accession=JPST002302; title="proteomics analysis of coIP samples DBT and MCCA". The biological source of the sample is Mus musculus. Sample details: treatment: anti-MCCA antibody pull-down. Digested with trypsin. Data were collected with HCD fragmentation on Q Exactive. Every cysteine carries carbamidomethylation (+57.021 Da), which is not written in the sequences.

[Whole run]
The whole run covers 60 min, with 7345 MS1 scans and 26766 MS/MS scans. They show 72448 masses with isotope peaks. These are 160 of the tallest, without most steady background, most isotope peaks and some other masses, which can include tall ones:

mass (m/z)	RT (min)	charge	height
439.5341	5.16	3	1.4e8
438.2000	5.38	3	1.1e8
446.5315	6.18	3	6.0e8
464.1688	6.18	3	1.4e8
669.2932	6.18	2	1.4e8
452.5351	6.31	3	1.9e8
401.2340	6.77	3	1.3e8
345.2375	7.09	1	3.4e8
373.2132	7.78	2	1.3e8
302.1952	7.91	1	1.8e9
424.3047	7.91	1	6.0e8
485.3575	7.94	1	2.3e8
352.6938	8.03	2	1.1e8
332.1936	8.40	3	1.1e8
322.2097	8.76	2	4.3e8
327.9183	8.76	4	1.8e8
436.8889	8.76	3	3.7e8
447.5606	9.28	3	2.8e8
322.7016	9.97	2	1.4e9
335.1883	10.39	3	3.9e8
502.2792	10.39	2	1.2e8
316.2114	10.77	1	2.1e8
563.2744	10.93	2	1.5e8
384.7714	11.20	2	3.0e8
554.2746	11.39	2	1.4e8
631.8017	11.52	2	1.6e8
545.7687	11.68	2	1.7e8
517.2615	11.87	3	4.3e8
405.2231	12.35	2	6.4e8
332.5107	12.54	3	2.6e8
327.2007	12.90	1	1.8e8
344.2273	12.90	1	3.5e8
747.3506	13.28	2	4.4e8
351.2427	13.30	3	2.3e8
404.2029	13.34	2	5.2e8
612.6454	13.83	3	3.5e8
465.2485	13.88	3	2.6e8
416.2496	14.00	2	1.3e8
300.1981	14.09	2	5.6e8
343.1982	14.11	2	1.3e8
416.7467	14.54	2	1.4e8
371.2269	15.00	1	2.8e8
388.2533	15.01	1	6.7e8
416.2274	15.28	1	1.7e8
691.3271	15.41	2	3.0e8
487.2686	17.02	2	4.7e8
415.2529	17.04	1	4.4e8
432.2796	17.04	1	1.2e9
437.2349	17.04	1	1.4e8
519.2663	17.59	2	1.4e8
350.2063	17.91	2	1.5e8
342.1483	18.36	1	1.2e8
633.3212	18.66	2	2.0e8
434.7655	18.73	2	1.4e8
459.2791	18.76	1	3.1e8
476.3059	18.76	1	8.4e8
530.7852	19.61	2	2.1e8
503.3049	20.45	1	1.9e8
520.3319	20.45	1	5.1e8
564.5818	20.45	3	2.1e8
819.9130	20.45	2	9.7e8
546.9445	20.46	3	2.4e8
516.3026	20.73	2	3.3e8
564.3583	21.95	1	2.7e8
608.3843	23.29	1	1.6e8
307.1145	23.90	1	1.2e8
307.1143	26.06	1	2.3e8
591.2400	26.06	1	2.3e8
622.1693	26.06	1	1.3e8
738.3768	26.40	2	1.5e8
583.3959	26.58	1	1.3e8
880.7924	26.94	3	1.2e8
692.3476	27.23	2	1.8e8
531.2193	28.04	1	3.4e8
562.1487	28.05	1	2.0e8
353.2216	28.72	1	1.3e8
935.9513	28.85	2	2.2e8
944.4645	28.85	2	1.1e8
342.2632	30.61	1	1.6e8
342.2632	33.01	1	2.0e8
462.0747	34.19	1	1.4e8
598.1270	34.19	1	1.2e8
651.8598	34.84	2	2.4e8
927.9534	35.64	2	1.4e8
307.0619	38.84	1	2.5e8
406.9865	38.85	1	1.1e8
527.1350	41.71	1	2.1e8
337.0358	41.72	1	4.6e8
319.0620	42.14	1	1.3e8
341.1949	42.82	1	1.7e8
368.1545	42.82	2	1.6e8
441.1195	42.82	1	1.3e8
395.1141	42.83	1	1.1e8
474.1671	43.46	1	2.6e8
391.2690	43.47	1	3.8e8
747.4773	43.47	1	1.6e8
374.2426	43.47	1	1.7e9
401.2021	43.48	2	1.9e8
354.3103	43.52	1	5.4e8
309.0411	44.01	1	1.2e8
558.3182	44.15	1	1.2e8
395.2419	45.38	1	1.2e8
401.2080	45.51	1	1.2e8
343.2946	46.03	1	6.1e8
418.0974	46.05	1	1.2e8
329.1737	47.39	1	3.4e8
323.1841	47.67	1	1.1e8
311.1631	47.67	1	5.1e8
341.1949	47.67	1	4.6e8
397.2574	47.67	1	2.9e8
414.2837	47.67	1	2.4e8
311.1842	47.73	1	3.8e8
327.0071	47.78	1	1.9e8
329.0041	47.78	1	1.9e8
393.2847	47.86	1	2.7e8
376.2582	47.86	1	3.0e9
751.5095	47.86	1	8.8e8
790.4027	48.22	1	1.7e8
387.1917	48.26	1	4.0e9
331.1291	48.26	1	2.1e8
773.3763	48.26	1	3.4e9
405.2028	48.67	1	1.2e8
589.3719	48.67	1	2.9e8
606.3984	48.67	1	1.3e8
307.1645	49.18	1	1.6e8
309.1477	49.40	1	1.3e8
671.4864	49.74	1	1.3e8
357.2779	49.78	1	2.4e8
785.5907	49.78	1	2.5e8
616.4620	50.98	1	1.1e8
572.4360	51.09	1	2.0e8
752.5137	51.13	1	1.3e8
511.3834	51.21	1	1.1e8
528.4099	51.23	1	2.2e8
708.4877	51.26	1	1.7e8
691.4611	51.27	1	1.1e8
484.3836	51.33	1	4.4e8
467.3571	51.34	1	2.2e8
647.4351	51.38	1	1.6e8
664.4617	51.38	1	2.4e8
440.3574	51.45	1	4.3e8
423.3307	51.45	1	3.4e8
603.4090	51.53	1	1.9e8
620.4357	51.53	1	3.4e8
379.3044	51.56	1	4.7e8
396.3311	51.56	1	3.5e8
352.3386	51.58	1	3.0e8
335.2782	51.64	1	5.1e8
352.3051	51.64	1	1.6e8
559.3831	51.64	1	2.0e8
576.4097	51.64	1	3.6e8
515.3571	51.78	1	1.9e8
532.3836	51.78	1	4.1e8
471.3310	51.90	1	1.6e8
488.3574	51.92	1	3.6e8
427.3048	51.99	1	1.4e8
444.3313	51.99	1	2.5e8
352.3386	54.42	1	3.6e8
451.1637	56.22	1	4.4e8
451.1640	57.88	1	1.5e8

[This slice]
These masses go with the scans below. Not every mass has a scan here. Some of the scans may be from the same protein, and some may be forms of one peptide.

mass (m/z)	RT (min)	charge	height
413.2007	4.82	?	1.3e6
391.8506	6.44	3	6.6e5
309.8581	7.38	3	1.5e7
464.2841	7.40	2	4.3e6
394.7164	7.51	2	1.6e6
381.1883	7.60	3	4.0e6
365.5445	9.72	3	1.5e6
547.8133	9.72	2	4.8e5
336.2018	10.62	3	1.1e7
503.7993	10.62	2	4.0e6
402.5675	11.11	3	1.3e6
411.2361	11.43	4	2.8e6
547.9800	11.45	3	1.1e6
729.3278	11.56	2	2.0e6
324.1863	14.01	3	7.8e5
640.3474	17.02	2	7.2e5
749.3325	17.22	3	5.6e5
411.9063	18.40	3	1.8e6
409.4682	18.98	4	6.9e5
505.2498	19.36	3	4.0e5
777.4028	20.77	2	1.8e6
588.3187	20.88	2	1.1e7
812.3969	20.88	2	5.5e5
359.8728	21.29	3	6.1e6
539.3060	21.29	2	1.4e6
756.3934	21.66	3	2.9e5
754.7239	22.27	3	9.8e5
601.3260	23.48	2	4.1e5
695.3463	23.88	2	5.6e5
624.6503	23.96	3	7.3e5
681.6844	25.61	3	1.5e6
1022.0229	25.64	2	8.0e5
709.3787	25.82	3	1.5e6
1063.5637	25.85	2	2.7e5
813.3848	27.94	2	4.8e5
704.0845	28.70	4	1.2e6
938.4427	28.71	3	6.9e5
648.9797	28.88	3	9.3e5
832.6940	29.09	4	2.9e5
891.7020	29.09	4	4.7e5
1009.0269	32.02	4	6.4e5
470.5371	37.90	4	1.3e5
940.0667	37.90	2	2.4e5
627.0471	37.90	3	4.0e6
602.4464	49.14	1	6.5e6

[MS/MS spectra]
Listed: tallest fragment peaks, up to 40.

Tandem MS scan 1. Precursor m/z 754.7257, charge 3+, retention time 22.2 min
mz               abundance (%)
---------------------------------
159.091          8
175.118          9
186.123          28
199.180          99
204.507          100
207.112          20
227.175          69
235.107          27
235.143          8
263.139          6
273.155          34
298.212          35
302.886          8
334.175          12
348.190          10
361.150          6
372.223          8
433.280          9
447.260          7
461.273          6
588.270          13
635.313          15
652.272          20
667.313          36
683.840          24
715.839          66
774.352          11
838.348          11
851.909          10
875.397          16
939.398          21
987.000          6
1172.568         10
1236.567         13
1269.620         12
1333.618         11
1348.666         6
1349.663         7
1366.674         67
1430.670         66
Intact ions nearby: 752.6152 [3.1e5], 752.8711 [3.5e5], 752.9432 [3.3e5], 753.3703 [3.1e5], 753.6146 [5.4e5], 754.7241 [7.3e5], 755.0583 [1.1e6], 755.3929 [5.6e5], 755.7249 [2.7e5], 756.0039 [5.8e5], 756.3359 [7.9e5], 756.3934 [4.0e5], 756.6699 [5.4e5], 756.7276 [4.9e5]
Shortlist:
1. IIAYVSGKPPPTVTWSM(ox)NER (99%)
Fragment matches: W immonium 159.091 | y1 175.118 | int(GK) 186.123 | a2 199.180 | int(AY-CO) 207.112 | b2 227.175 | int(AY) 235.107 | int(YV-CO) 235.143 | int(YV) 263.139 | int(SGK) 273.155 | b3 298.212 | int(AYV) 334.175 | int(IAY) 348.190 | int(VSGK) 372.223 | a4 433.280 | int(IAYV) 447.260 | b4 461.273 | y5-CH4SO 588.270 | y11-CH4SO²⁺ 635.313 | y5 652.272 | y11²⁺ 667.313 | y12-CH4SO²⁺ 683.840 | y12²⁺ 715.839 | y6-CH4SO 774.352 | y6 838.348 | y15²⁺ 851.909 | y7-CH4SO 875.397 | y7 939.398 | y10-CH4SO 1172.568 | y10 1236.567 | y11-CH4SO 1269.620 | y11 1333.618 | y12-CH4SO 1366.674 | y12 1430.670

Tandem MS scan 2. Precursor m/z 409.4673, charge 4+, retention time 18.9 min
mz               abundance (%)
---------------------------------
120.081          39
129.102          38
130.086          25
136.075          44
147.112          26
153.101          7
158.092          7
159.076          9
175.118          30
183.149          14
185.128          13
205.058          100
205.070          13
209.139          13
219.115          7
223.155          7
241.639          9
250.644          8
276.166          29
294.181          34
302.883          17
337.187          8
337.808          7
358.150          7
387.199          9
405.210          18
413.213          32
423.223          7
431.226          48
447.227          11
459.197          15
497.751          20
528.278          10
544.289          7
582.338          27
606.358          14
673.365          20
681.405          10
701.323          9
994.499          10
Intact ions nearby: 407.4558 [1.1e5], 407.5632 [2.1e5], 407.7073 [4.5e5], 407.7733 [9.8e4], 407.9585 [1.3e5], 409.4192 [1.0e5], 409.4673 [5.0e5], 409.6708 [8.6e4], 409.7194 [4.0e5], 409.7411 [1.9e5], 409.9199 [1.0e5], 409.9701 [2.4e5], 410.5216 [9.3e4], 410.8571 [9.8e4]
Shortlist:
1. KTGGSPITGYHIEFK (99%)
Fragment matches: F immonium 120.081 | y1-H2O 129.102 | y1-NH3 130.086 | Y immonium 136.075 | y1 147.112 | int(TG) 159.076 | y2 294.181 | y5²⁺ 337.187 | int(GYH) 358.150 | prec-NH3⁴⁺ 405.210 | b5-H2O 413.213 | y3 423.223 | b5 431.226 | y7²⁺ 447.227 | int(TGYH) 459.197 | y8²⁺ 497.751 | b6 528.278 | y5 673.365 | y8 994.499

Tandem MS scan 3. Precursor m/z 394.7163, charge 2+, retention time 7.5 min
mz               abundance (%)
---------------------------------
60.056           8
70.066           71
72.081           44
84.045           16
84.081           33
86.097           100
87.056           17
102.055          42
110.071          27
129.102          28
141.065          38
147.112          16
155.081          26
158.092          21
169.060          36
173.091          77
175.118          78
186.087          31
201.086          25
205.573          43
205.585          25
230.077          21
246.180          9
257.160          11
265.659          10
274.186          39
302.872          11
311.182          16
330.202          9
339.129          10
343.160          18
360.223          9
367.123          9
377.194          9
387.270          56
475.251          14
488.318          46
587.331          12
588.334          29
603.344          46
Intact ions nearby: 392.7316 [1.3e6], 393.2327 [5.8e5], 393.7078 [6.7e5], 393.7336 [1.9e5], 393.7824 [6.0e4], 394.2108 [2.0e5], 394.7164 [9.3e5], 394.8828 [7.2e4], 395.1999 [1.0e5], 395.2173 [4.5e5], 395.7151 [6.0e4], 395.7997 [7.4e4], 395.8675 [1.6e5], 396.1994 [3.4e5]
Shortlist:
1. ANDTIVR (99%)
Fragment matches: V immonium 72.081 | L/I immonium 86.097 | N immonium 87.056 | a2 158.092 | b2-NH3 169.060 | y1 175.118 | b2 186.087 | int(ND) 230.077 | y2-NH3 257.160 | y2 274.186 | y3 387.270 | y4 488.318 | y5 603.344

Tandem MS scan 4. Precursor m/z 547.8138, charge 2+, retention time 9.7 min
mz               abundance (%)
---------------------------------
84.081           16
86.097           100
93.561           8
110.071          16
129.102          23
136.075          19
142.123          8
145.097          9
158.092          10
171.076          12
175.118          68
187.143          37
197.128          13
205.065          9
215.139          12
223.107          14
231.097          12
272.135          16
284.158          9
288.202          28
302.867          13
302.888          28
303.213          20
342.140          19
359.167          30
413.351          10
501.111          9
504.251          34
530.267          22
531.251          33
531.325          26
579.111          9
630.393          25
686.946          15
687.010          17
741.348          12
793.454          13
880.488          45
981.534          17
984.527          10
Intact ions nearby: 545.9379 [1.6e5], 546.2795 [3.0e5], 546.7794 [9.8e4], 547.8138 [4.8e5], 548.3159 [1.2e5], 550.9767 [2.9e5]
Shortlist:
1. ITSYVVEKR (99%)
Fragment matches: K-NH3 immonium 84.081 | L/I immonium 86.097 | Y immonium 136.075 | y1-NH3 158.092 | y1 175.118 | a2 187.143 | b2-H2O 197.128 | b2 215.139 | b3-H2O 284.158 | y2 303.213 | y4 531.325 | y5 630.393 | y6 793.454 | y7 880.488 | y8 981.534

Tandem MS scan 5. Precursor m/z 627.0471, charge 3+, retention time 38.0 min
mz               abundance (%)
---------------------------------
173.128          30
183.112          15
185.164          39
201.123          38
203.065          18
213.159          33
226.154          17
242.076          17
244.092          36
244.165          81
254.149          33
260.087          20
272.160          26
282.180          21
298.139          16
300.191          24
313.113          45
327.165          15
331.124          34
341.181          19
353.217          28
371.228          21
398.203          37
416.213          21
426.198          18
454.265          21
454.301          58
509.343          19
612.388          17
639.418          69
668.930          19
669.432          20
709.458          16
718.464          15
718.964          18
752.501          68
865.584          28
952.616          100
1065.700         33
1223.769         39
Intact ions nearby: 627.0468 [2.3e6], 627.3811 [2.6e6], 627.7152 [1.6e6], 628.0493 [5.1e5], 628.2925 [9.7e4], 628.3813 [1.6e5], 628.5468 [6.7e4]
Shortlist:
1. AGDSIVLSAISILGKPLPK (99%)
Fragment matches: int(SI-CO) 173.128 | int(SI-H2O) 183.112 | int(IV-CO) 185.164 | int(SI) 201.123 | int(DS) 203.065 | int(IV) 213.159 | y2-H2O 226.154 | int(GDS-H2O) 242.076 | b3 244.092 | y2 244.165 | int(LSA-H2O) 254.149 | int(GDS) 260.087 | int(LSA) 272.160 | int(SIV-H2O) 282.180 | int(SIV) 300.191 | b4-H2O 313.113 | b4 331.124 | int(VLSA) 371.228 | b5-H2O 426.198 | y4 454.301 | y12²⁺ 612.388 | y6 639.418 | y13²⁺ 668.930 | y13²⁺ isotope 669.432 | y14-H2O²⁺ 709.458 | y14²⁺ 718.464 | y14²⁺ isotope 718.964 | y7 752.501 | y8 865.584 | y9 952.616 | y10 1065.700 | y12 1223.769

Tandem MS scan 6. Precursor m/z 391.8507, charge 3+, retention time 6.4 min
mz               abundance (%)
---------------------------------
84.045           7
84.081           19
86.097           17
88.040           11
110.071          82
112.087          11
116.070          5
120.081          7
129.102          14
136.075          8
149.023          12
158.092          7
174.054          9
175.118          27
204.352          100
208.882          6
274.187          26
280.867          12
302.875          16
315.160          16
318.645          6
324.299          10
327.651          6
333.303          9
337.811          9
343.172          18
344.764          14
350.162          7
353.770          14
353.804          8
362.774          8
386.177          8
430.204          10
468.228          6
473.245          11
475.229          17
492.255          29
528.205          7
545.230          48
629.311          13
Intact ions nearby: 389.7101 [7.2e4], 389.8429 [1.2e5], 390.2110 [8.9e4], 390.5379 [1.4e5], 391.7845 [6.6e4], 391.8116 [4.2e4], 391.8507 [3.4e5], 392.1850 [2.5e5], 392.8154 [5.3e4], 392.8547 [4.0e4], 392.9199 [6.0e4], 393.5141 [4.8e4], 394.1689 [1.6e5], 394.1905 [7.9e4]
Shortlist:
1. RADSDHW(diox)VR (90%)
Fragment matches: D immonium 88.040 | H immonium 110.071 | R-NH3 immonium 112.087 | y1-NH3 158.092 | y1 175.118 | y2 274.187 | y4²⁺ 315.160 | b3 343.172 | prec-NH3³⁺ 386.177 | b4 430.204 | y3-NH3 475.229 | y3 492.255 | b5-NH3 528.205 | b5 545.230 | y4 629.311

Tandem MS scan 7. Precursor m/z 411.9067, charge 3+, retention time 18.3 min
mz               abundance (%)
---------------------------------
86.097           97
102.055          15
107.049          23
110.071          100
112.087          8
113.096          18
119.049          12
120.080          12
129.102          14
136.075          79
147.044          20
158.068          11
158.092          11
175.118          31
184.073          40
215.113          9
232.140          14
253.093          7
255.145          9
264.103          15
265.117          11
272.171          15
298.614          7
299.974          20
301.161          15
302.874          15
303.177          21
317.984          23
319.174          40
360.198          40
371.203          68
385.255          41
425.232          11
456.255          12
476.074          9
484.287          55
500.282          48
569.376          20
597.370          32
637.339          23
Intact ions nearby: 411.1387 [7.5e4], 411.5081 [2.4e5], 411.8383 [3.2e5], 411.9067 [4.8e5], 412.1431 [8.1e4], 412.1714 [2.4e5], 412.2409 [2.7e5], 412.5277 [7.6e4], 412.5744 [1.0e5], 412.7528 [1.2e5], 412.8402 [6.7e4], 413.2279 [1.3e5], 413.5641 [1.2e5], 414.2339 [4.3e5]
Shortlist:
1. RVDLIHDLPR (99%)
Fragment matches: L/I immonium 86.097 | H immonium 110.071 | R-NH3 immonium 112.087 | b2-NH3²⁺ 120.080 | y1-NH3 158.092 | y1 175.118 | int(HD) 253.093 | y2-NH3 255.145 | y2 272.171 | y5²⁺ 319.174 | b3 371.203 | y3 385.255 | b7²⁺ 425.232 | b4 484.287 | y4 500.282 | a5 569.376 | b5 597.370 | y5 637.339

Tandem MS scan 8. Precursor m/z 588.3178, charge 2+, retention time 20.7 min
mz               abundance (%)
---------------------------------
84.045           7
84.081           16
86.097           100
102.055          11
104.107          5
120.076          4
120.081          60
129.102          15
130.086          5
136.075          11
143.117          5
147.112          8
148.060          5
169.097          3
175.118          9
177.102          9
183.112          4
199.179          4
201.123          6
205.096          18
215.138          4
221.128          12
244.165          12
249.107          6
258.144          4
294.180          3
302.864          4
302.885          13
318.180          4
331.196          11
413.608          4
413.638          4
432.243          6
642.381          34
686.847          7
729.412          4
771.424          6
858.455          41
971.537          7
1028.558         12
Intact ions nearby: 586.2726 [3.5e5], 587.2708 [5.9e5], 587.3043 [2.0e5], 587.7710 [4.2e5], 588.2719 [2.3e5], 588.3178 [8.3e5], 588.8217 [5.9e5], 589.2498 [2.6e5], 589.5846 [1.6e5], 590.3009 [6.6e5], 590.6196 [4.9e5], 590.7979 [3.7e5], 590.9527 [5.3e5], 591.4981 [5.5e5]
Shortlist:
1. FGISEPLTSPK (99%)
Fragment matches: E-H2O immonium 84.045 | K-NH3 immonium 84.081 | L/I immonium 86.097 | E immonium 102.055 | F immonium 120.081 | y1-H2O 129.102 | y1-NH3 130.086 | y1 147.112 | a2 177.102 | int(IS-H2O) 183.112 | int(IS) 201.123 | b2 205.096 | int(LT) 215.138 | y2 244.165 | int(GIS) 258.144 | b3 318.180 | y3 331.196 | y4 432.243 | y6 642.381 | y7 771.424 | y8 858.455 | y9 971.537 | y10 1028.558

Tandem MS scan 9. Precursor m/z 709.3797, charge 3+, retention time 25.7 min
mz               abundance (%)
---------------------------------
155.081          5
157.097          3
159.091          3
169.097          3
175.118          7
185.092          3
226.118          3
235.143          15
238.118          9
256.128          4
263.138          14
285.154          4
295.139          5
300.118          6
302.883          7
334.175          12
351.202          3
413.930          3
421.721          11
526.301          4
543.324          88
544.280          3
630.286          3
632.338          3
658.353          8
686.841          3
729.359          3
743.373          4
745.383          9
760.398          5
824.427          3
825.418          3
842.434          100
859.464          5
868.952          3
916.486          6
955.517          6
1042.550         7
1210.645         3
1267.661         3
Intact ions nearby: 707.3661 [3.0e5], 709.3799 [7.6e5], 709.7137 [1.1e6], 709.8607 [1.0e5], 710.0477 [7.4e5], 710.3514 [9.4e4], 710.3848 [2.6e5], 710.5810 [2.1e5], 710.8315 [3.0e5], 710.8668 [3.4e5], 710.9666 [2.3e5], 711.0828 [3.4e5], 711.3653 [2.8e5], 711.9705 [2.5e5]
Shortlist:
1. VYAINAAGVGPASLPSDPVTAR (99%)
Fragment matches: int(GP) 155.081 | int(GV) 157.097 | int(PA) 169.097 | y1 175.118 | int(PS) 185.092 | int(GPA) 226.118 | a2 235.143 | int(PAS-H2O) 238.118 | int(PAS) 256.128 | b2 263.138 | int(AGVG) 285.154 | int(PSD) 300.118 | b3 334.175 | y8²⁺ 421.721 | y5-NH3 526.301 | y5 543.324 | b5-NH3 544.280 | b6 632.338 | y6 658.353 | b8-NH3 743.373 | y7 745.383 | b8 760.398 | y8-H2O 824.427 | y8 842.434 | b9 859.464 | b10 916.486 | y9 955.517 | y10 1042.550 | y12 1210.645 | y13 1267.661

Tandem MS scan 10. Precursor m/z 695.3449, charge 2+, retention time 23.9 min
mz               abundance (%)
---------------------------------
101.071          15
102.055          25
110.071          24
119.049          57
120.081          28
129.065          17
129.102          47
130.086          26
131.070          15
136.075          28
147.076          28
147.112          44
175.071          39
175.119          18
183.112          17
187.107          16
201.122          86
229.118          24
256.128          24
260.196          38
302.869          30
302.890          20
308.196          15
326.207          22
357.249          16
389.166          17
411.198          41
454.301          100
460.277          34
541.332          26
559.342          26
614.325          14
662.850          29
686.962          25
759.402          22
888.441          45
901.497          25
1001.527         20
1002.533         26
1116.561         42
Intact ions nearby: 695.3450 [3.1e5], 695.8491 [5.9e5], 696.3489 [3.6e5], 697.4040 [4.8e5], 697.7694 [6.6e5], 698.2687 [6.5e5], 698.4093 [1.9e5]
Shortlist:
1. SSVDLEW(diox)SPPLK (90%)
Fragment matches: E immonium 102.055 | y1-H2O 129.102 | y1-NH3 130.086 | a2 147.076 | y1 147.112 | b2 175.071 | int(SV) 187.107 | int(DL-CO) 201.122 | int(DL) 229.118 | b3-H2O 256.128 | y2 260.196 | int(PPL) 308.196 | y3 357.249 | b4 389.166 | y4 454.301 | y5 541.332 | y6 759.402 | y7 888.441 | y8 1001.527 | y9 1116.561

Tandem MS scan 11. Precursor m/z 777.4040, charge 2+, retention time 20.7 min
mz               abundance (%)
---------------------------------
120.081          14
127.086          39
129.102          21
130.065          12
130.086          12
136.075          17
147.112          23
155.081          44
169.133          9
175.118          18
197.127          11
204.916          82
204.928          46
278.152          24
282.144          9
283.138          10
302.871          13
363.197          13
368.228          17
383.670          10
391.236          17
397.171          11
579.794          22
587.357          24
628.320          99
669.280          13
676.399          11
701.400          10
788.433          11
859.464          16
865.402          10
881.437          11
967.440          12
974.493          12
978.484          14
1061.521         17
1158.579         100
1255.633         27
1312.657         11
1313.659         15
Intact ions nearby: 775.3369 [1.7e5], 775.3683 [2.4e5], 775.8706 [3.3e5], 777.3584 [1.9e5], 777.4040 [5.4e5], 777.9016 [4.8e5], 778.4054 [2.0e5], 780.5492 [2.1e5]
Shortlist:
1. AGIGPPSDASNPVLMK (99%)
Fragment matches: int(GP-CO) 127.086 | y1-H2O 129.102 | y1-NH3 130.086 | y1 147.112 | int(GP) 155.081 | int(PV-CO) 169.133 | int(PV) 197.127 | y2 278.152 | int(PPS) 282.144 | y3 391.236 | int(PPSD) 397.171 | y11²⁺ 579.794 | y5 587.357 | y12²⁺ 628.320 | y6 701.400 | y7 788.433 | y8 859.464 | b11 967.440 | y9 974.493 | y10 1061.521 | y11 1158.579 | y12 1255.633 | y13 1312.657 | y13 isotope 1313.659

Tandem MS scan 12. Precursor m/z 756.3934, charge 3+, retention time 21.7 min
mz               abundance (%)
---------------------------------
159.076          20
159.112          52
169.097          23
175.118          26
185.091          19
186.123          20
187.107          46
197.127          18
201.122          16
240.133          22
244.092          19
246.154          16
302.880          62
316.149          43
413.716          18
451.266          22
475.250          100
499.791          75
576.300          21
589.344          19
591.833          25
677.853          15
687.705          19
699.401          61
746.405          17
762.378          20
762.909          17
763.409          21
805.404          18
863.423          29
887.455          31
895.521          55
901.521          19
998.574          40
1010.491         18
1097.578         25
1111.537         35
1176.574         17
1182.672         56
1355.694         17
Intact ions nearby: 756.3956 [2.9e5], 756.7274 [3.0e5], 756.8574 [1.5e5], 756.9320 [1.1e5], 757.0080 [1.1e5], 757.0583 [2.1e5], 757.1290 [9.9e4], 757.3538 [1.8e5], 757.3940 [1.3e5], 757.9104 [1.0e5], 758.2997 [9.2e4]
Shortlist:
1. VSAENEIGIGDPSPPSKPVFAR (90%)
Fragment matches: a2 159.112 | b2-H2O 169.097 | y1 175.118 | b2 187.107 | b3-H2O 240.133 | y2 246.154 | y8²⁺ 451.266 | y9²⁺ 499.791 | y5 589.344 | y11²⁺ 591.833 | y13²⁺ 677.853 | y15²⁺ 762.909 | y15²⁺ isotope 763.409 | y8 901.521 | y9 998.574

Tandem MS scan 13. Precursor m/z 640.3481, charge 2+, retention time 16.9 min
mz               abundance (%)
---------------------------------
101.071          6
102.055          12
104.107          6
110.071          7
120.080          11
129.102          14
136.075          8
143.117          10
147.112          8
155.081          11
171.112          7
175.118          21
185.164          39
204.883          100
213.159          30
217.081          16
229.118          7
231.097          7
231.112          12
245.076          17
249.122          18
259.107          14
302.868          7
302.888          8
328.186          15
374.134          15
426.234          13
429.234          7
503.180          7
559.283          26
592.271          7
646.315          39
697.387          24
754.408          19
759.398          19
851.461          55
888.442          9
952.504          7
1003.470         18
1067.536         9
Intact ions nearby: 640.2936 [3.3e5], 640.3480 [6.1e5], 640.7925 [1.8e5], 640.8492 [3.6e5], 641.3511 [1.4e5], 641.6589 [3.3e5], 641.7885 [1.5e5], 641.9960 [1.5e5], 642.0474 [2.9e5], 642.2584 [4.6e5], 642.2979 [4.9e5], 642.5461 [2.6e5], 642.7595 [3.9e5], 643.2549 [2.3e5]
Shortlist:
1. VLDTPGPPQ(deam)NLK (65%)
2. VLDTPGPPQN(deam)LK (30%)
These differ only in where the modification sits.
Fragment matches for the first candidate: y1-H2O 129.102 | y1 147.112 | a2 185.164 | b2 213.159 | b3 328.186 | y8²⁺ 426.234 | b4 429.234 | int(PGPPQ(deam)N) 592.271 | y6 697.387 | y7 754.408 | b8-H2O 759.398 | y8 851.461 | b9-H2O 888.442 | y9 952.504 | b10-NH3 1003.470 | y10 1067.536

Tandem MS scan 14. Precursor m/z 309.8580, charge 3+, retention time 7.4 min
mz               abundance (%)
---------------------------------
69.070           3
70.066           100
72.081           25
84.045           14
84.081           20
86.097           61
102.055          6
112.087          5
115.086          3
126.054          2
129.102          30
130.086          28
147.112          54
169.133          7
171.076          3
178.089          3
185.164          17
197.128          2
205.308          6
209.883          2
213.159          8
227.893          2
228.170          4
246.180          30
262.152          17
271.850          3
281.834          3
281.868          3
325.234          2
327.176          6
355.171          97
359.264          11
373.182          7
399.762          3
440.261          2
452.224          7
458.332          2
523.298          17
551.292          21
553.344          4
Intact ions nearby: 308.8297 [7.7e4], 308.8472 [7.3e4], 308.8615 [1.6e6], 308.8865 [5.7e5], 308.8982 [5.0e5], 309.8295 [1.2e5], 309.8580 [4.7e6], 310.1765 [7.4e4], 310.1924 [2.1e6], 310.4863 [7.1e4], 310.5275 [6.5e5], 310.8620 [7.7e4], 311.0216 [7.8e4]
Shortlist:
1. ESRPVIVK (99%)
Fragment matches: P immonium 70.066 | V immonium 72.081 | E-H2O immonium 84.045 | K-NH3 immonium 84.081 | L/I immonium 86.097 | a1 102.055 | R-NH3 immonium 112.087 | y1-H2O 129.102 | y1-NH3 130.086 | y1 147.112 | int(PV-CO) 169.133 | b3-H2O²⁺ 178.089 | int(VI-CO) 185.164 | int(PV) 197.128 | int(VI) 213.159 | y2-H2O 228.170 | y2 246.180 | b3-H2O 355.171 | y3 359.264 | b3 373.182 | y7²⁺ 399.762 | int(SRPV) 440.261 | b4-H2O 452.224 | y4 458.332 | b5-H2O 551.292

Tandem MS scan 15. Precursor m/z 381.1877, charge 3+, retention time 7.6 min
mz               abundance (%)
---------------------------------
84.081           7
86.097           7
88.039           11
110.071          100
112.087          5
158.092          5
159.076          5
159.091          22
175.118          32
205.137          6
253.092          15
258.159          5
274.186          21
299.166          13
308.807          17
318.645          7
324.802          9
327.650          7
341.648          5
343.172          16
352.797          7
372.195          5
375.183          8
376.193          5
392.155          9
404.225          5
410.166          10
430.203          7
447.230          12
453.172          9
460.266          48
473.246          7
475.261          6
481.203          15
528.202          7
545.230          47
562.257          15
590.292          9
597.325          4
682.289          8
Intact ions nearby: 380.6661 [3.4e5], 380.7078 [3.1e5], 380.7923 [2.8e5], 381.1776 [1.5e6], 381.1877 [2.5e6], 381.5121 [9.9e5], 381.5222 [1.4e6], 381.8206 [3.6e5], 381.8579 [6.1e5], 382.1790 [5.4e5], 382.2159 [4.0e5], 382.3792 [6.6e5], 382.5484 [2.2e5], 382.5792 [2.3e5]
Compared with scan 6, this peptide measures about 31.99 Da lighter. The peaks in common include scan 6's b3, b4, b5, y1 and y2. Moved by the same mass, divided by the ion's charge: scan 6's y3 to 460.266, y4 to 597.325, y4²⁺ to 299.166.
Shortlist:
1. RADSDHWVR (99%)
Fragment matches: D immonium 88.039 | H immonium 110.071 | R-NH3 immonium 112.087 | y1-NH3 158.092 | W immonium 159.091 | y1 175.118 | int(DH) 253.092 | y2 274.186 | y4²⁺ 299.166 | b6²⁺ 341.648 | b3 343.172 | prec-H2O³⁺ 375.183 | b4 430.203 | y3 460.266 | b5-NH3 528.202 | b5 545.230 | y4 597.325 | b6 682.289

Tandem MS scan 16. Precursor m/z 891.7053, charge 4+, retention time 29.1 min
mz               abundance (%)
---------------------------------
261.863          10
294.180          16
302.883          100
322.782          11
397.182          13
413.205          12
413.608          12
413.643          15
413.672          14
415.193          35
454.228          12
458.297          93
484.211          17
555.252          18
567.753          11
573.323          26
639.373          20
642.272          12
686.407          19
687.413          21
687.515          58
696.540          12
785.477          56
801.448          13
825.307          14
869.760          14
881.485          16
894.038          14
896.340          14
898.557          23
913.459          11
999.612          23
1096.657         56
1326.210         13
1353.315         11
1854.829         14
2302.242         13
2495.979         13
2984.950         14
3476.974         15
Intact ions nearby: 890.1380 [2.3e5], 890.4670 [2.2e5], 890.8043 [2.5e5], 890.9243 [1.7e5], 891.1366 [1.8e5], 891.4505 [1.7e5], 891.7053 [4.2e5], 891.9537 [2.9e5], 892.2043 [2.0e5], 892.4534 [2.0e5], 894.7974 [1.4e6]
Shortlist:
1. NTAGAISAPSESTGTIICKDEYEAPTIVLDPTIK picked at isotope +1 (60%)
Fragment matches: b5-H2O 397.182 | b5 415.193 | y4 458.297 | y5 573.323 | int(PTIVLD) 639.373 | y6 686.407 | y6 isotope 687.413 | y7 785.477 | y8 898.557 | y9 999.612 | y10 1096.657

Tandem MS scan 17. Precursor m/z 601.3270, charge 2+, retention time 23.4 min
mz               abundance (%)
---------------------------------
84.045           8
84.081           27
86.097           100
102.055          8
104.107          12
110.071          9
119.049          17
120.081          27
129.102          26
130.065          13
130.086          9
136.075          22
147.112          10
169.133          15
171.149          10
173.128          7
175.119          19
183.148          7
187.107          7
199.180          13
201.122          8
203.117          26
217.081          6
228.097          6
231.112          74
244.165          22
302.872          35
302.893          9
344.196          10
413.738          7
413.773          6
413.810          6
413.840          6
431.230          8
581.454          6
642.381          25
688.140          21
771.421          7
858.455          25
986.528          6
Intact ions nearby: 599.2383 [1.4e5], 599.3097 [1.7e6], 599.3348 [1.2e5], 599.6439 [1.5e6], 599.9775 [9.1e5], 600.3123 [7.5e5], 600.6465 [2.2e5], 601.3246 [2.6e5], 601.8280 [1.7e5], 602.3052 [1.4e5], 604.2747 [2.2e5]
Compared with scan 8, this peptide measures about 26.02 Da heavier. Shared peaks include that scan's y1, y2, y6, y7 and y8. Moved by the same mass: that scan's b2 to 231.112, b3 to 344.196.
Shortlist:
1. (+26)-FGISEPLTSPK (85%)
Fragment matches: E-H2O immonium 84.045 | K-NH3 immonium 84.081 | L/I immonium 86.097 | E immonium 102.055 | F immonium 120.081 | y1-H2O 129.102 | y1-NH3 130.086 | y1 147.112 | int(IS-CO) 173.128 | int(IS) 201.122 | a2 203.117 | int(SE) 217.081 | b2 231.112 | y2 244.165 | b3 344.196 | b4 431.230 | y6 642.381 | y7 771.421 | y8 858.455

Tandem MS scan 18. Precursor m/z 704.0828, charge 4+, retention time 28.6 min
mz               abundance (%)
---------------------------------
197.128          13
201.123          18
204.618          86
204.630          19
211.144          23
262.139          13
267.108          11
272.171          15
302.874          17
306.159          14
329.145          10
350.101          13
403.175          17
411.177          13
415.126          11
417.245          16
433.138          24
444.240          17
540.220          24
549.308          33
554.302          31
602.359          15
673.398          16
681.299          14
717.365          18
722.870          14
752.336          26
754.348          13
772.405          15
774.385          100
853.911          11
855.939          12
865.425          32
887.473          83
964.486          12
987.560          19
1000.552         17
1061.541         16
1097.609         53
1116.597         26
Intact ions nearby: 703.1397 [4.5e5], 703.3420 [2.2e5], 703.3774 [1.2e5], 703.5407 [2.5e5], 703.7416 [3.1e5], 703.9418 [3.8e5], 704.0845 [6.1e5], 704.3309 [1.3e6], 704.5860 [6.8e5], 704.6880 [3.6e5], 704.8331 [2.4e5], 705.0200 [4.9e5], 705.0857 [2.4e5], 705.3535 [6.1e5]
Shortlist:
1. DSM(ox)TISWHEPLSDGGSPILGYHIER (90%)
Fragment matches: int(IS) 201.123 | int(PL) 211.144 | int(HE) 267.108 | b3 350.101 | int(SWH) 411.177 | y3 417.245 | b4-H2O 433.138 | y7²⁺ 444.240 | int(SWHE) 540.220 | y9²⁺ 549.308 | y4 554.302 | y5 717.365 | y6 774.385 | y16²⁺ 855.939 | y7 887.473 | y8 1000.552 | y9 1097.609

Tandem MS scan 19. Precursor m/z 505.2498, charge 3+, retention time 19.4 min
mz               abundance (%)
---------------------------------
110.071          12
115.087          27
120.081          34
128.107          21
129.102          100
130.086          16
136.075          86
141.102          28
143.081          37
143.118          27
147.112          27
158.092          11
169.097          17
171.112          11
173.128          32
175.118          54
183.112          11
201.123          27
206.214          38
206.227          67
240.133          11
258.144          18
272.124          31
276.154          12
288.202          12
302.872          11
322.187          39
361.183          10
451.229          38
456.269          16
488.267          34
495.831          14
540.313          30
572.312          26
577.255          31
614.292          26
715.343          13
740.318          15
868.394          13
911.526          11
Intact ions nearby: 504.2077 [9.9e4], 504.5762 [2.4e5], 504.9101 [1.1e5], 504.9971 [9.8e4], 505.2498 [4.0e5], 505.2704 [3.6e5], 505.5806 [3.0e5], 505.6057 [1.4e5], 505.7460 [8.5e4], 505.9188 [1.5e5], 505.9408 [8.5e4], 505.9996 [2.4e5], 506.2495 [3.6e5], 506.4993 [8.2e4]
Shortlist:
1. VTGLQEGNTYEFR (90%)
Fragment matches: F immonium 120.081 | Y immonium 136.075 | y1-NH3 158.092 | a2 173.128 | y1 175.118 | b2-H2O 183.112 | b2 201.123 | b3-H2O 240.133 | b3 258.144 | y2 322.187 | y3 451.229 | y4 614.292 | y5 715.343 | y7-H2O 868.394

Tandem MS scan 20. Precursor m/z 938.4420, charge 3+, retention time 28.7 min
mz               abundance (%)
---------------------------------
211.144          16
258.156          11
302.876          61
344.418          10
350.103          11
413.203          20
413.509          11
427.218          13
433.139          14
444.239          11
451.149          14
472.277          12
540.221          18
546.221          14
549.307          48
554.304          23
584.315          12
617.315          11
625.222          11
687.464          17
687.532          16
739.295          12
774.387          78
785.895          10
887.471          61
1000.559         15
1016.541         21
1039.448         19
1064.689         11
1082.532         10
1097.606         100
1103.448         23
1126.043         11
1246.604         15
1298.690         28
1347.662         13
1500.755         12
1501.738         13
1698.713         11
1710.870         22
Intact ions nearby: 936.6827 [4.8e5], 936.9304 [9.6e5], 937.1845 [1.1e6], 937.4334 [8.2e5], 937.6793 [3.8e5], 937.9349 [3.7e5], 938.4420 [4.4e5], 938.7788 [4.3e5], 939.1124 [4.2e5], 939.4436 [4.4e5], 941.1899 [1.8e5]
The same neutral mass as scan 18, at another charge and at about the same time. Recurring here: scan 18's b3, y4, y6, y7, y7²⁺, y8, y9 and y9²⁺.
Shortlist:
1. DSM(ox)TISWHEPLSDGGSPILGYHIER (90%)
Fragment matches: int(PL) 211.144 | b3 350.103 | int(PLSD) 413.203 | int(EPLS) 427.218 | b4-H2O 433.139 | y7²⁺ 444.239 | b4 451.149 | int(SWHE) 540.221 | b5-H2O 546.221 | y9²⁺ 549.307 | y4 554.304 | y10-NH3²⁺ 584.315 | y6 774.387 | y7 887.471 | y8 1000.559 | b9-CH4SO 1039.448 | y9 1097.606 | b9 1103.448 | y12 1298.690 | y14 1500.755 | b16-H2O 1698.713 | y16 1710.870

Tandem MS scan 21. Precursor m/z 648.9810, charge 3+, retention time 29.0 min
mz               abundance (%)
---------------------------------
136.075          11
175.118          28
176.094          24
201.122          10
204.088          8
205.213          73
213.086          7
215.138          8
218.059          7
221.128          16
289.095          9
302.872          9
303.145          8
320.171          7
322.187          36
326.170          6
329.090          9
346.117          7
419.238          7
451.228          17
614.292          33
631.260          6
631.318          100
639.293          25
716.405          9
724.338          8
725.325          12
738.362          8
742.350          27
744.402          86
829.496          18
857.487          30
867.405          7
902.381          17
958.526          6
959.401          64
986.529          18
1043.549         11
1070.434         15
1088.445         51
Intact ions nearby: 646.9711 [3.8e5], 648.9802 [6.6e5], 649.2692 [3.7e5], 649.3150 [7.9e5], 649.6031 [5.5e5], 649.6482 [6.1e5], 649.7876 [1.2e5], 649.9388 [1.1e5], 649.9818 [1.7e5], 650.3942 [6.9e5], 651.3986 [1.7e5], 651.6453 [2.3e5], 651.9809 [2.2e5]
Shortlist:
1. YRVPDLLEGCQYEFR (99%)
Fragment matches: Y immonium 136.075 | y1 175.118 | int(PD) 213.086 | int(GC) 218.059 | int(CQ) 289.095 | b2-NH3 303.145 | b2 320.171 | y2 322.187 | int(PDL) 326.170 | int(GCQ) 346.117 | b3 419.238 | y3 451.228 | y4 614.292 | b5 631.318 | a6 716.405 | y5-H2O 724.338 | y5-NH3 725.325 | y5 742.350 | b6 744.402 | a7 829.496 | b7 857.487 | y6 902.381 | y7 959.401 | b8 986.529 | b9 1043.549 | y8-H2O 1070.434 | y8 1088.445

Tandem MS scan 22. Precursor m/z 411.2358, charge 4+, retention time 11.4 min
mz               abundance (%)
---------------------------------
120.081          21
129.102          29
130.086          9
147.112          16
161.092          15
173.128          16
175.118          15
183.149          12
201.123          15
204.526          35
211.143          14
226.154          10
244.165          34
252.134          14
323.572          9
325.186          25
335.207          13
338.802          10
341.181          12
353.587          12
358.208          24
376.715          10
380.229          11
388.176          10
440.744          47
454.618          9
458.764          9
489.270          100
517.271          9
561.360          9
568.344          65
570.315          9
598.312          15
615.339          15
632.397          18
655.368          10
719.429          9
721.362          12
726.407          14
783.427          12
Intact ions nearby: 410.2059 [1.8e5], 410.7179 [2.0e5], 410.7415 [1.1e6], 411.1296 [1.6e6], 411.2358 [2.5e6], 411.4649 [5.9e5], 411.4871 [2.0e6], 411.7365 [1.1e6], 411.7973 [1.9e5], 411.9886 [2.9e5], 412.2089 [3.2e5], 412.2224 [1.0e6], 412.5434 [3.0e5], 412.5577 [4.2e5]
Shortlist:
1. ACRPIKPPGPPINPK (99%)
Fragment matches: y1-H2O 129.102 | y1-NH3 130.086 | y1 147.112 | int(PI-CO) 183.149 | int(PI) 211.143 | y2-H2O 226.154 | y2 244.165 | int(PPG) 252.134 | int(PIN) 325.186 | y3-NH3 341.181 | y3 358.208 | int(KPPG) 380.229 | b3 388.176 | y9²⁺ 458.764 | b9²⁺ 489.270 | y5 568.344 | a5 570.315 | b5 598.312 | b6 726.407

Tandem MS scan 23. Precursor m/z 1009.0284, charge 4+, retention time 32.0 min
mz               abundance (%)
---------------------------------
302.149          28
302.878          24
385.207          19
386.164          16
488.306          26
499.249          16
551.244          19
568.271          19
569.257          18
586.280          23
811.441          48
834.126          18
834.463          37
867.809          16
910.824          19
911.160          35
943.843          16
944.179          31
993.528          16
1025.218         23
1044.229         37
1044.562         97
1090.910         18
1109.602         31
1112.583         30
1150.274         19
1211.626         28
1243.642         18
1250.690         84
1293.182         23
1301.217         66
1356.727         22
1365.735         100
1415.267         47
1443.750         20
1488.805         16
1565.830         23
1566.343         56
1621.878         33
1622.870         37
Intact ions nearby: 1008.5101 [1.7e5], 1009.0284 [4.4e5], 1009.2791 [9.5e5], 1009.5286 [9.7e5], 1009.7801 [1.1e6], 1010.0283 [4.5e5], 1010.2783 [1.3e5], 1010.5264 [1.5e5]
Shortlist:
1. IAAENSIGM(ox)GPFVETPNALVIRDPITVPERPEDLEVK (90%)
Fragment matches: int(GPF) 302.149 | b4 385.207 | int(AAEN) 386.164 | y4 488.306 | b5 499.249 | b6-H2O 568.271 | b6-NH3 569.257 | b6 586.280 | y14²⁺ 811.441 | y22³⁺ 834.126 | y22³⁺ isotope 834.463 | y23³⁺ 867.809 | y24³⁺ 910.824 | y24³⁺ isotope 911.160 | y25³⁺ 943.843 | y25³⁺ isotope 944.179 | y27³⁺ 1025.218 | y28³⁺ 1044.229 | y18-NH3²⁺ 1044.562 | y10 1211.626 | y22²⁺ 1250.690 | y23²⁺ 1301.217 | y24-H2O²⁺ 1356.727 | y24²⁺ 1365.735 | y25²⁺ 1415.267 | y26²⁺ 1488.805 | y28²⁺ 1565.830 | y28²⁺ isotope 1566.343 | y14 1621.878 | y14 isotope 1622.870

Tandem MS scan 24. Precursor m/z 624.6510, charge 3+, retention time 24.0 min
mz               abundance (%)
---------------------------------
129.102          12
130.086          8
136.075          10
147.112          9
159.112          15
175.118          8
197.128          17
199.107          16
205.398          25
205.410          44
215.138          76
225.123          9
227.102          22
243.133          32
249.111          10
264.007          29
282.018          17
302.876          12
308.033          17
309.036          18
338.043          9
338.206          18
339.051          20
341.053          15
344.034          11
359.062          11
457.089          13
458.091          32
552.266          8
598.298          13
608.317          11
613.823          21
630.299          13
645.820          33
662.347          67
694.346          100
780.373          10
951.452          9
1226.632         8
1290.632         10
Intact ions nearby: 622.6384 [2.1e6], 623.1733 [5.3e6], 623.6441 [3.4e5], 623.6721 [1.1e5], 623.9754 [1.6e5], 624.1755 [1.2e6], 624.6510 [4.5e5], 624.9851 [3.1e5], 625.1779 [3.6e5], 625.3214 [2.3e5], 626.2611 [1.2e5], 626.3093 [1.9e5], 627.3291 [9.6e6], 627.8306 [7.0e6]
Shortlist:
1. EILEPPEIDLDASM(ox)RK (90%)
Fragment matches: y1-H2O 129.102 | y1-NH3 130.086 | y1 147.112 | a2 215.138 | b2-H2O 225.123 | b2 243.133 | b3-H2O 338.206 | int(PPEID) 552.266 | y5 608.317 | y11-CH4SO²⁺ 613.823 | y11²⁺ 645.820 | y12-CH4SO²⁺ 662.347 | y12²⁺ 694.346 | y8 951.452 | y11-CH4SO 1226.632 | y11 1290.632

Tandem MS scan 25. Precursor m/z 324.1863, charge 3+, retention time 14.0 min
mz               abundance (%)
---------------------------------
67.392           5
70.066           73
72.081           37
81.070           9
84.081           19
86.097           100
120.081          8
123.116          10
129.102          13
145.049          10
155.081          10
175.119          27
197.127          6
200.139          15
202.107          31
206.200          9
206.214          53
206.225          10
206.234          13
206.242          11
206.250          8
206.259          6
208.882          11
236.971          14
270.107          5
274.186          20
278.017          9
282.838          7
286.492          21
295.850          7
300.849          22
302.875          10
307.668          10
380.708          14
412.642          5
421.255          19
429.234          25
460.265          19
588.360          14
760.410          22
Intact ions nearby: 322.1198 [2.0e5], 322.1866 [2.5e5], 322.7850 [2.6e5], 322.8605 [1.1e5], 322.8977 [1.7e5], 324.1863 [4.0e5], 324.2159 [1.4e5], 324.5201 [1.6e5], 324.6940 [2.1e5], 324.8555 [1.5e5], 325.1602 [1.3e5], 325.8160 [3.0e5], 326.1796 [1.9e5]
Shortlist:
1. LPGDKWVR (99%)
Fragment matches: P immonium 70.066 | V immonium 72.081 | K-NH3 immonium 84.081 | L/I immonium 86.097 | int(PG) 155.081 | y1 175.119 | int(PGD) 270.107 | y2 274.186 | y7³⁺ 286.492 | y6²⁺ 380.708 | y7²⁺ 429.234 | y3 460.265 | y4 588.360 | y6 760.410

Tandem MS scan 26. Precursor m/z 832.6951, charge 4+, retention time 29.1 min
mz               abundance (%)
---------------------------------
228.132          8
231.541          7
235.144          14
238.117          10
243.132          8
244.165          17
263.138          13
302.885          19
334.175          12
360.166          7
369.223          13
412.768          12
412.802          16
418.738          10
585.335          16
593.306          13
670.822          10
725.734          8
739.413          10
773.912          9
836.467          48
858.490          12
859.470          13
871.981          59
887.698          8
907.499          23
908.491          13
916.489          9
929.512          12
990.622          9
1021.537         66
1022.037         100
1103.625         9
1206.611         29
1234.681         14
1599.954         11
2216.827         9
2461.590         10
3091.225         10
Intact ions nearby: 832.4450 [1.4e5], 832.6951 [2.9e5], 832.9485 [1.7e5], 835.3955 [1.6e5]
Shortlist:
1. VYAINAAGVGPASLPSDPVTARDPVAPPGPPFPK picked at isotope +2 (90%)
Fragment matches: int(IN) 228.132 | a2 235.144 | y2 244.165 | b2 263.138 | b3 334.175 | y8²⁺ 418.738 | y5 585.335 | int(PPGPPF) 593.306 | y7 739.413 | y15²⁺ 773.912 | y8 836.467 | b9 859.470 | y17²⁺ 871.981 | y9 907.499 | b10 916.489 | y20²⁺ 1021.537 | y20²⁺ isotope 1022.037 | y11 1103.625

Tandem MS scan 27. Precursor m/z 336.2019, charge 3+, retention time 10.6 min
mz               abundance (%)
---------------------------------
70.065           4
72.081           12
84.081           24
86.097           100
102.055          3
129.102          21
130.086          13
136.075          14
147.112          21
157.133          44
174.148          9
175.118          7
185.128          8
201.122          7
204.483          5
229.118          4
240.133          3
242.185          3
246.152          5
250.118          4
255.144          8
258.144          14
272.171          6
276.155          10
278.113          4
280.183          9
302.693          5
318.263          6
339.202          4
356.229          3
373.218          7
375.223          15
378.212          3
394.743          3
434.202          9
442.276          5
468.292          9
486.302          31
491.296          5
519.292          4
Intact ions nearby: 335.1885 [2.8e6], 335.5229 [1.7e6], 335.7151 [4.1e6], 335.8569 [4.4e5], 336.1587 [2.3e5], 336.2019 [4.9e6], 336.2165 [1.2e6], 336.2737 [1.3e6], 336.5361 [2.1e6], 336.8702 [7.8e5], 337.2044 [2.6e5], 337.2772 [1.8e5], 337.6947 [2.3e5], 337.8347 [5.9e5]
Shortlist:
1. IKNYIVEK (99%)
Fragment matches: V immonium 72.081 | K-NH3 immonium 84.081 | L/I immonium 86.097 | E immonium 102.055 | y1-H2O 129.102 | y1-NH3 130.086 | Y immonium 136.075 | y1 147.112 | int(VE-CO) 201.122 | int(VE) 229.118 | b2 242.185 | int(NY-CO) 250.118 | y2-H2O 258.144 | y2 276.155 | int(NY) 278.113 | b3-NH3 339.202 | b3 356.229 | y3 375.223 | a4 491.296 | b4 519.292

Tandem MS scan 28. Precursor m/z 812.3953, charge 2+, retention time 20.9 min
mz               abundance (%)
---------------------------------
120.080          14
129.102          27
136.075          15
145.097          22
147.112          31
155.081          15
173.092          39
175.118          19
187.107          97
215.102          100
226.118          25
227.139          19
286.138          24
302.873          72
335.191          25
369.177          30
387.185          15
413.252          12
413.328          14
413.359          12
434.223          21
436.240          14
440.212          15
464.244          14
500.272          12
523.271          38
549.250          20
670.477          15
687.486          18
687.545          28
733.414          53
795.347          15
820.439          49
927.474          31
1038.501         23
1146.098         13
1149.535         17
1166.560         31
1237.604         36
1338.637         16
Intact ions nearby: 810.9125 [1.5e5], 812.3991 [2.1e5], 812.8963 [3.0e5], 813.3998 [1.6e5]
Shortlist:
1. DVATAQW(diox)SPLSTTSK (90%)
Fragment matches: y1-H2O 129.102 | int(AT-CO) 145.097 | y1 147.112 | int(AT-H2O) 155.081 | int(AT) 173.092 | a2 187.107 | b2 215.102 | b3 286.138 | y3 335.191 | b4-H2O 369.177 | b4 387.185 | y4 436.240 | b5-H2O 440.212 | int(PLSTT) 500.272 | y5 523.271 | y7 733.414 | y8 820.439 | y9 1038.501 | y10-NH3 1149.535 | y10 1166.560 | y11 1237.604 | y12 1338.637

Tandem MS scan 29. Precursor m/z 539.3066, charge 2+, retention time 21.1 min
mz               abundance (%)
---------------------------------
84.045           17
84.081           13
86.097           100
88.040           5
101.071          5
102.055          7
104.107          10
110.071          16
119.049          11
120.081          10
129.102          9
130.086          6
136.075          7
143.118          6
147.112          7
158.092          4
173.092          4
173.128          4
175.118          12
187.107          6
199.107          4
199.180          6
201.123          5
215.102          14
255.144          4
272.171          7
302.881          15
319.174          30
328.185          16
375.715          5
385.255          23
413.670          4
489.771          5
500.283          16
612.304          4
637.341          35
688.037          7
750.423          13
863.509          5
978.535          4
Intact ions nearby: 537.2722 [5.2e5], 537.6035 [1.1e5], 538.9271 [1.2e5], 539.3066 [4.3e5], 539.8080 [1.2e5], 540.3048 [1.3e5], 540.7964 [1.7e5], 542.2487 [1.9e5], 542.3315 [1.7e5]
Relative to scan 7, the neutral mass is about 156.10 Da lighter. Shared peaks include scan 7's y1, y2, y3, y4, y5 and y5²⁺. Shifted by that mass: scan 7's b3 to 215.102 (b2 here), b4 to 328.185 (b3 here).
Shortlist:
1. VDLIHDLPR (99%)
Fragment matches: L/I immonium 86.097 | D immonium 88.040 | H immonium 110.071 | y1-NH3 158.092 | y1 175.118 | a2 187.107 | b2 215.102 | y2-NH3 255.144 | y2 272.171 | y5²⁺ 319.174 | b3 328.185 | y6²⁺ 375.715 | y3 385.255 | y8²⁺ 489.771 | y4 500.283 | y5 637.341 | y6 750.423 | y7 863.509 | y8 978.535

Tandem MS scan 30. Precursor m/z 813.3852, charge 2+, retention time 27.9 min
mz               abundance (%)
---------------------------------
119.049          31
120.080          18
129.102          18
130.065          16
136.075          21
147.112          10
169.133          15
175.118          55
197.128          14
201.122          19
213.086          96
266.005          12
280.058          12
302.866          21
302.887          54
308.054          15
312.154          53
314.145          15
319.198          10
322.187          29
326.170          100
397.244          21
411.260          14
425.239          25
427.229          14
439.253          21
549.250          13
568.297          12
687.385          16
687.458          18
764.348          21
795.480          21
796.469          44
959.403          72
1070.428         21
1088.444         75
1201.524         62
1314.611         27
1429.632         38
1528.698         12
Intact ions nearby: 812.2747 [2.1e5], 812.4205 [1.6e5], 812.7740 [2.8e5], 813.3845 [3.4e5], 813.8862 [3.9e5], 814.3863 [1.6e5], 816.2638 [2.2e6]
Against scan 21, this peptide measures about 319.17 Da lighter. Recurring here: that scan's y1, y2, y7 and y8. Shifted by that mass: scan 21's b5 to 312.154 (b3 here), b6 to 425.239 (b4 here).
Shortlist:
1. VPDLLEGCQYEFR (99%)
Fragment matches: F immonium 120.080 | Y immonium 136.075 | a2 169.133 | y1 175.118 | b2 197.128 | int(PD) 213.086 | b3 312.154 | y2 322.187 | int(PDL) 326.170 | a4 397.244 | b4 425.239 | int(PDLL) 439.253 | int(PDLLE) 568.297 | y7 959.403 | y8-H2O 1070.428 | y8 1088.444 | y9 1201.524 | y10 1314.611 | y11 1429.632

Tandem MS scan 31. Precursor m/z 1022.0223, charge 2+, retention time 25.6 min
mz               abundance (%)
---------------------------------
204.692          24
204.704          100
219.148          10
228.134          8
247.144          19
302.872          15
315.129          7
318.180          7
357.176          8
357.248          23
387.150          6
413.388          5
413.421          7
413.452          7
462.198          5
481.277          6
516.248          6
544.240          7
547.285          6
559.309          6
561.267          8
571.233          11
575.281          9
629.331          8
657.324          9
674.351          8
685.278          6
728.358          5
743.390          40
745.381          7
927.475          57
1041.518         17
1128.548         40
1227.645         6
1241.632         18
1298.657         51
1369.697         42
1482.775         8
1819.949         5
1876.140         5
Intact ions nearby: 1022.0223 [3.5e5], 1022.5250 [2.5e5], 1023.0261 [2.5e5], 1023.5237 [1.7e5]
Shortlist:
1. VFAENLAGLSNPSPSSDPIK (99%)
Fragment matches: a2 219.148 | int(NL) 228.134 | b2 247.144 | int(AEN) 315.129 | b3 318.180 | int(ENL) 357.176 | y3 357.248 | int(PSSD) 387.150 | int(FAEN) 462.198 | b5-NH3 544.240 | y5 559.309 | b5 561.267 | int(PSPSSD) 571.233 | b6-NH3 657.324 | b6 674.351 | b7-NH3 728.358 | y7 743.390 | b7 745.381 | y9 927.475 | y10 1041.518 | y11 1128.548 | y12 1241.632 | y13 1298.657 | y14 1369.697 | y15 1482.775

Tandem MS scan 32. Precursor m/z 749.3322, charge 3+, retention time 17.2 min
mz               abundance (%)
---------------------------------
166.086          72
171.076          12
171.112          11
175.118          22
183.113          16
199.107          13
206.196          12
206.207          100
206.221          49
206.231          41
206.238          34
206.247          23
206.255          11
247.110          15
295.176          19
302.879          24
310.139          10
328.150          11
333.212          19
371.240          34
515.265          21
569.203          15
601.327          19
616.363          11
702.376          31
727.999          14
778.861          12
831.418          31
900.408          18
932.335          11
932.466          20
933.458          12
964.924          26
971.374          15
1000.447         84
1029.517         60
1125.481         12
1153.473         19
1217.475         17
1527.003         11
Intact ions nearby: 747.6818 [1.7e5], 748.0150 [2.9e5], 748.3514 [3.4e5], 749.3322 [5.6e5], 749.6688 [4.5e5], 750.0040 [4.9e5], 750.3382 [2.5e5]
Shortlist:
1. VM(ox)AENEYGVGEPTETTEPVR, carrying a sodium ion in place of a proton (+21.982 Da) at an undetermined site (90%)
Fragment matches: int(PT-CO) 171.112 | y1 175.118 | b2-CH4SO 183.113 | int(PT) 199.107 | b2 247.110 | int(PTE-H2O) 310.139 | int(PTE) 328.150 | y3 371.240 | y9²⁺ 515.265 | y5 601.327 | y6 702.376 | prec-CH4SO³⁺ 727.999 | y14²⁺ 778.861 | y7 831.418 | y16²⁺ 900.408 | y8 932.466 | y17²⁺ 964.924 | y18²⁺ 1000.447 | y9 1029.517 | b11-CH4SO 1153.473 | b11 1217.475

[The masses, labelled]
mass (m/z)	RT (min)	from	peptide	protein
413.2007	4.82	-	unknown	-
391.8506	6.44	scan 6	RADSDHW(diox)VR	Ttn
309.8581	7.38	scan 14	ESRPVIVK	Ttn
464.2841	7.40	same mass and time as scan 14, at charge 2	ESRPVIVK	Ttn
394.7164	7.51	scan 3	ANDTIVR	Ttn
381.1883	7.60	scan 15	RADSDHWVR	Ttn
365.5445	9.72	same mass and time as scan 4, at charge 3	ITSYVVEKR	Ttn
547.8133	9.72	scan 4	ITSYVVEKR	Ttn
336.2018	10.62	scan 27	IKNYIVEK	Ttn
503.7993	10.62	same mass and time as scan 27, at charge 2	IKNYIVEK	Ttn
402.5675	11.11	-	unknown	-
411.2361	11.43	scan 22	ACRPIKPPGPPINPK	Ttn
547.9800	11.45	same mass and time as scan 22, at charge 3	ACRPIKPPGPPINPK	Ttn
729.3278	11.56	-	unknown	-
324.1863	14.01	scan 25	LPGDKWVR	Ttn
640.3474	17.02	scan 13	VLDTPGPPQ(deam)NLK (site uncertain)	Ttn
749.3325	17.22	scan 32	VM(ox)AENEYGVGEPTETTEPVR and a sodium ion in place of a proton (+21.982 Da), position not fixed by the fragments	Ttn
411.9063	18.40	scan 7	RVDLIHDLPR	Ttn
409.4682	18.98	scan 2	KTGGSPITGYHIEFK	Ttn
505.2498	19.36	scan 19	VTGLQEGNTYEFR	Ttn
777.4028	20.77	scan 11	AGIGPPSDASNPVLMK	Ttn
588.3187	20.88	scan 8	FGISEPLTSPK	Ttn
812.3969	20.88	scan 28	DVATAQW(diox)SPLSTTSK	Ttn
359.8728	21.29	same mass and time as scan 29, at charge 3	VDLIHDLPR	Ttn
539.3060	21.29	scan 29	VDLIHDLPR	Ttn
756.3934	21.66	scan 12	VSAENEIGIGDPSPPSKPVFAR	Ttn
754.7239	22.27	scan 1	IIAYVSGKPPPTVTWSM(ox)NER	Ttn
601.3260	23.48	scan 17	(+26)-FGISEPLTSPK	Ttn
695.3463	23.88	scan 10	SSVDLEW(diox)SPPLK	Ttn
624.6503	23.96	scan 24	EILEPPEIDLDASM(ox)RK	Ttn
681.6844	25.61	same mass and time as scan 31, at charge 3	VFAENLAGLSNPSPSSDPIK	Ttn
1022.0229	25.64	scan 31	VFAENLAGLSNPSPSSDPIK	Ttn
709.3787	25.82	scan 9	VYAINAAGVGPASLPSDPVTAR	Ttn
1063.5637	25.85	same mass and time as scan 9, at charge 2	VYAINAAGVGPASLPSDPVTAR	Ttn
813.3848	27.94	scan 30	VPDLLEGCQYEFR	Ttn
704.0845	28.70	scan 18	DSM(ox)TISWHEPLSDGGSPILGYHIER	Ttn
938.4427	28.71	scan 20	DSM(ox)TISWHEPLSDGGSPILGYHIER	Ttn
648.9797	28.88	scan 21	YRVPDLLEGCQYEFR	Ttn
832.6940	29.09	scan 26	VYAINAAGVGPASLPSDPVTARDPVAPPGPPFPK picked at isotope +2	Ttn
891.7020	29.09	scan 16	NTAGAISAPSESTGTIICKDEYEAPTIVLDPTIK picked at isotope +1 (uncertain)	Ttn, if the peptide is right
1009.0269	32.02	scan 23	IAAENSIGM(ox)GPFVETPNALVIRDPITVPERPEDLEVK	Ttn
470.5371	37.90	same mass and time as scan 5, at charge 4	AGDSIVLSAISILGKPLPK	Ttn
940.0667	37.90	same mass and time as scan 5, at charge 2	AGDSIVLSAISILGKPLPK	Ttn
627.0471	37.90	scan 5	AGDSIVLSAISILGKPLPK	Ttn
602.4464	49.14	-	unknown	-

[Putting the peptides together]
- Scans 1, 2, 3, 4, 5, 6, 7, 8, 9, 10, 11, 12, 13, 14, 15, 17, 18, 19, 20, 21, 22, 23, 24, 25, 26, 27, 28, 29, 30, 31 and 32: 28 peptides of Titin (Ttn, A2ASS6). These scans cover residues 18184-18217, 18224-18235, 18333-18352, 18479-18515, 18860-18896, 19139-19153, 19566-19600, 19743-19752, 20388-20403, 20861-20871, 20930-20936, 21020-21027, 21418-21426, 21990-22004, 22181-22199, 22422-22434, 22441-22456, 22730-22749, 22839-22846, 23062-23086, 23177-23185, 23737-23748 and 23772-23779 of its 35213 residues. Scan 16 may belong here too.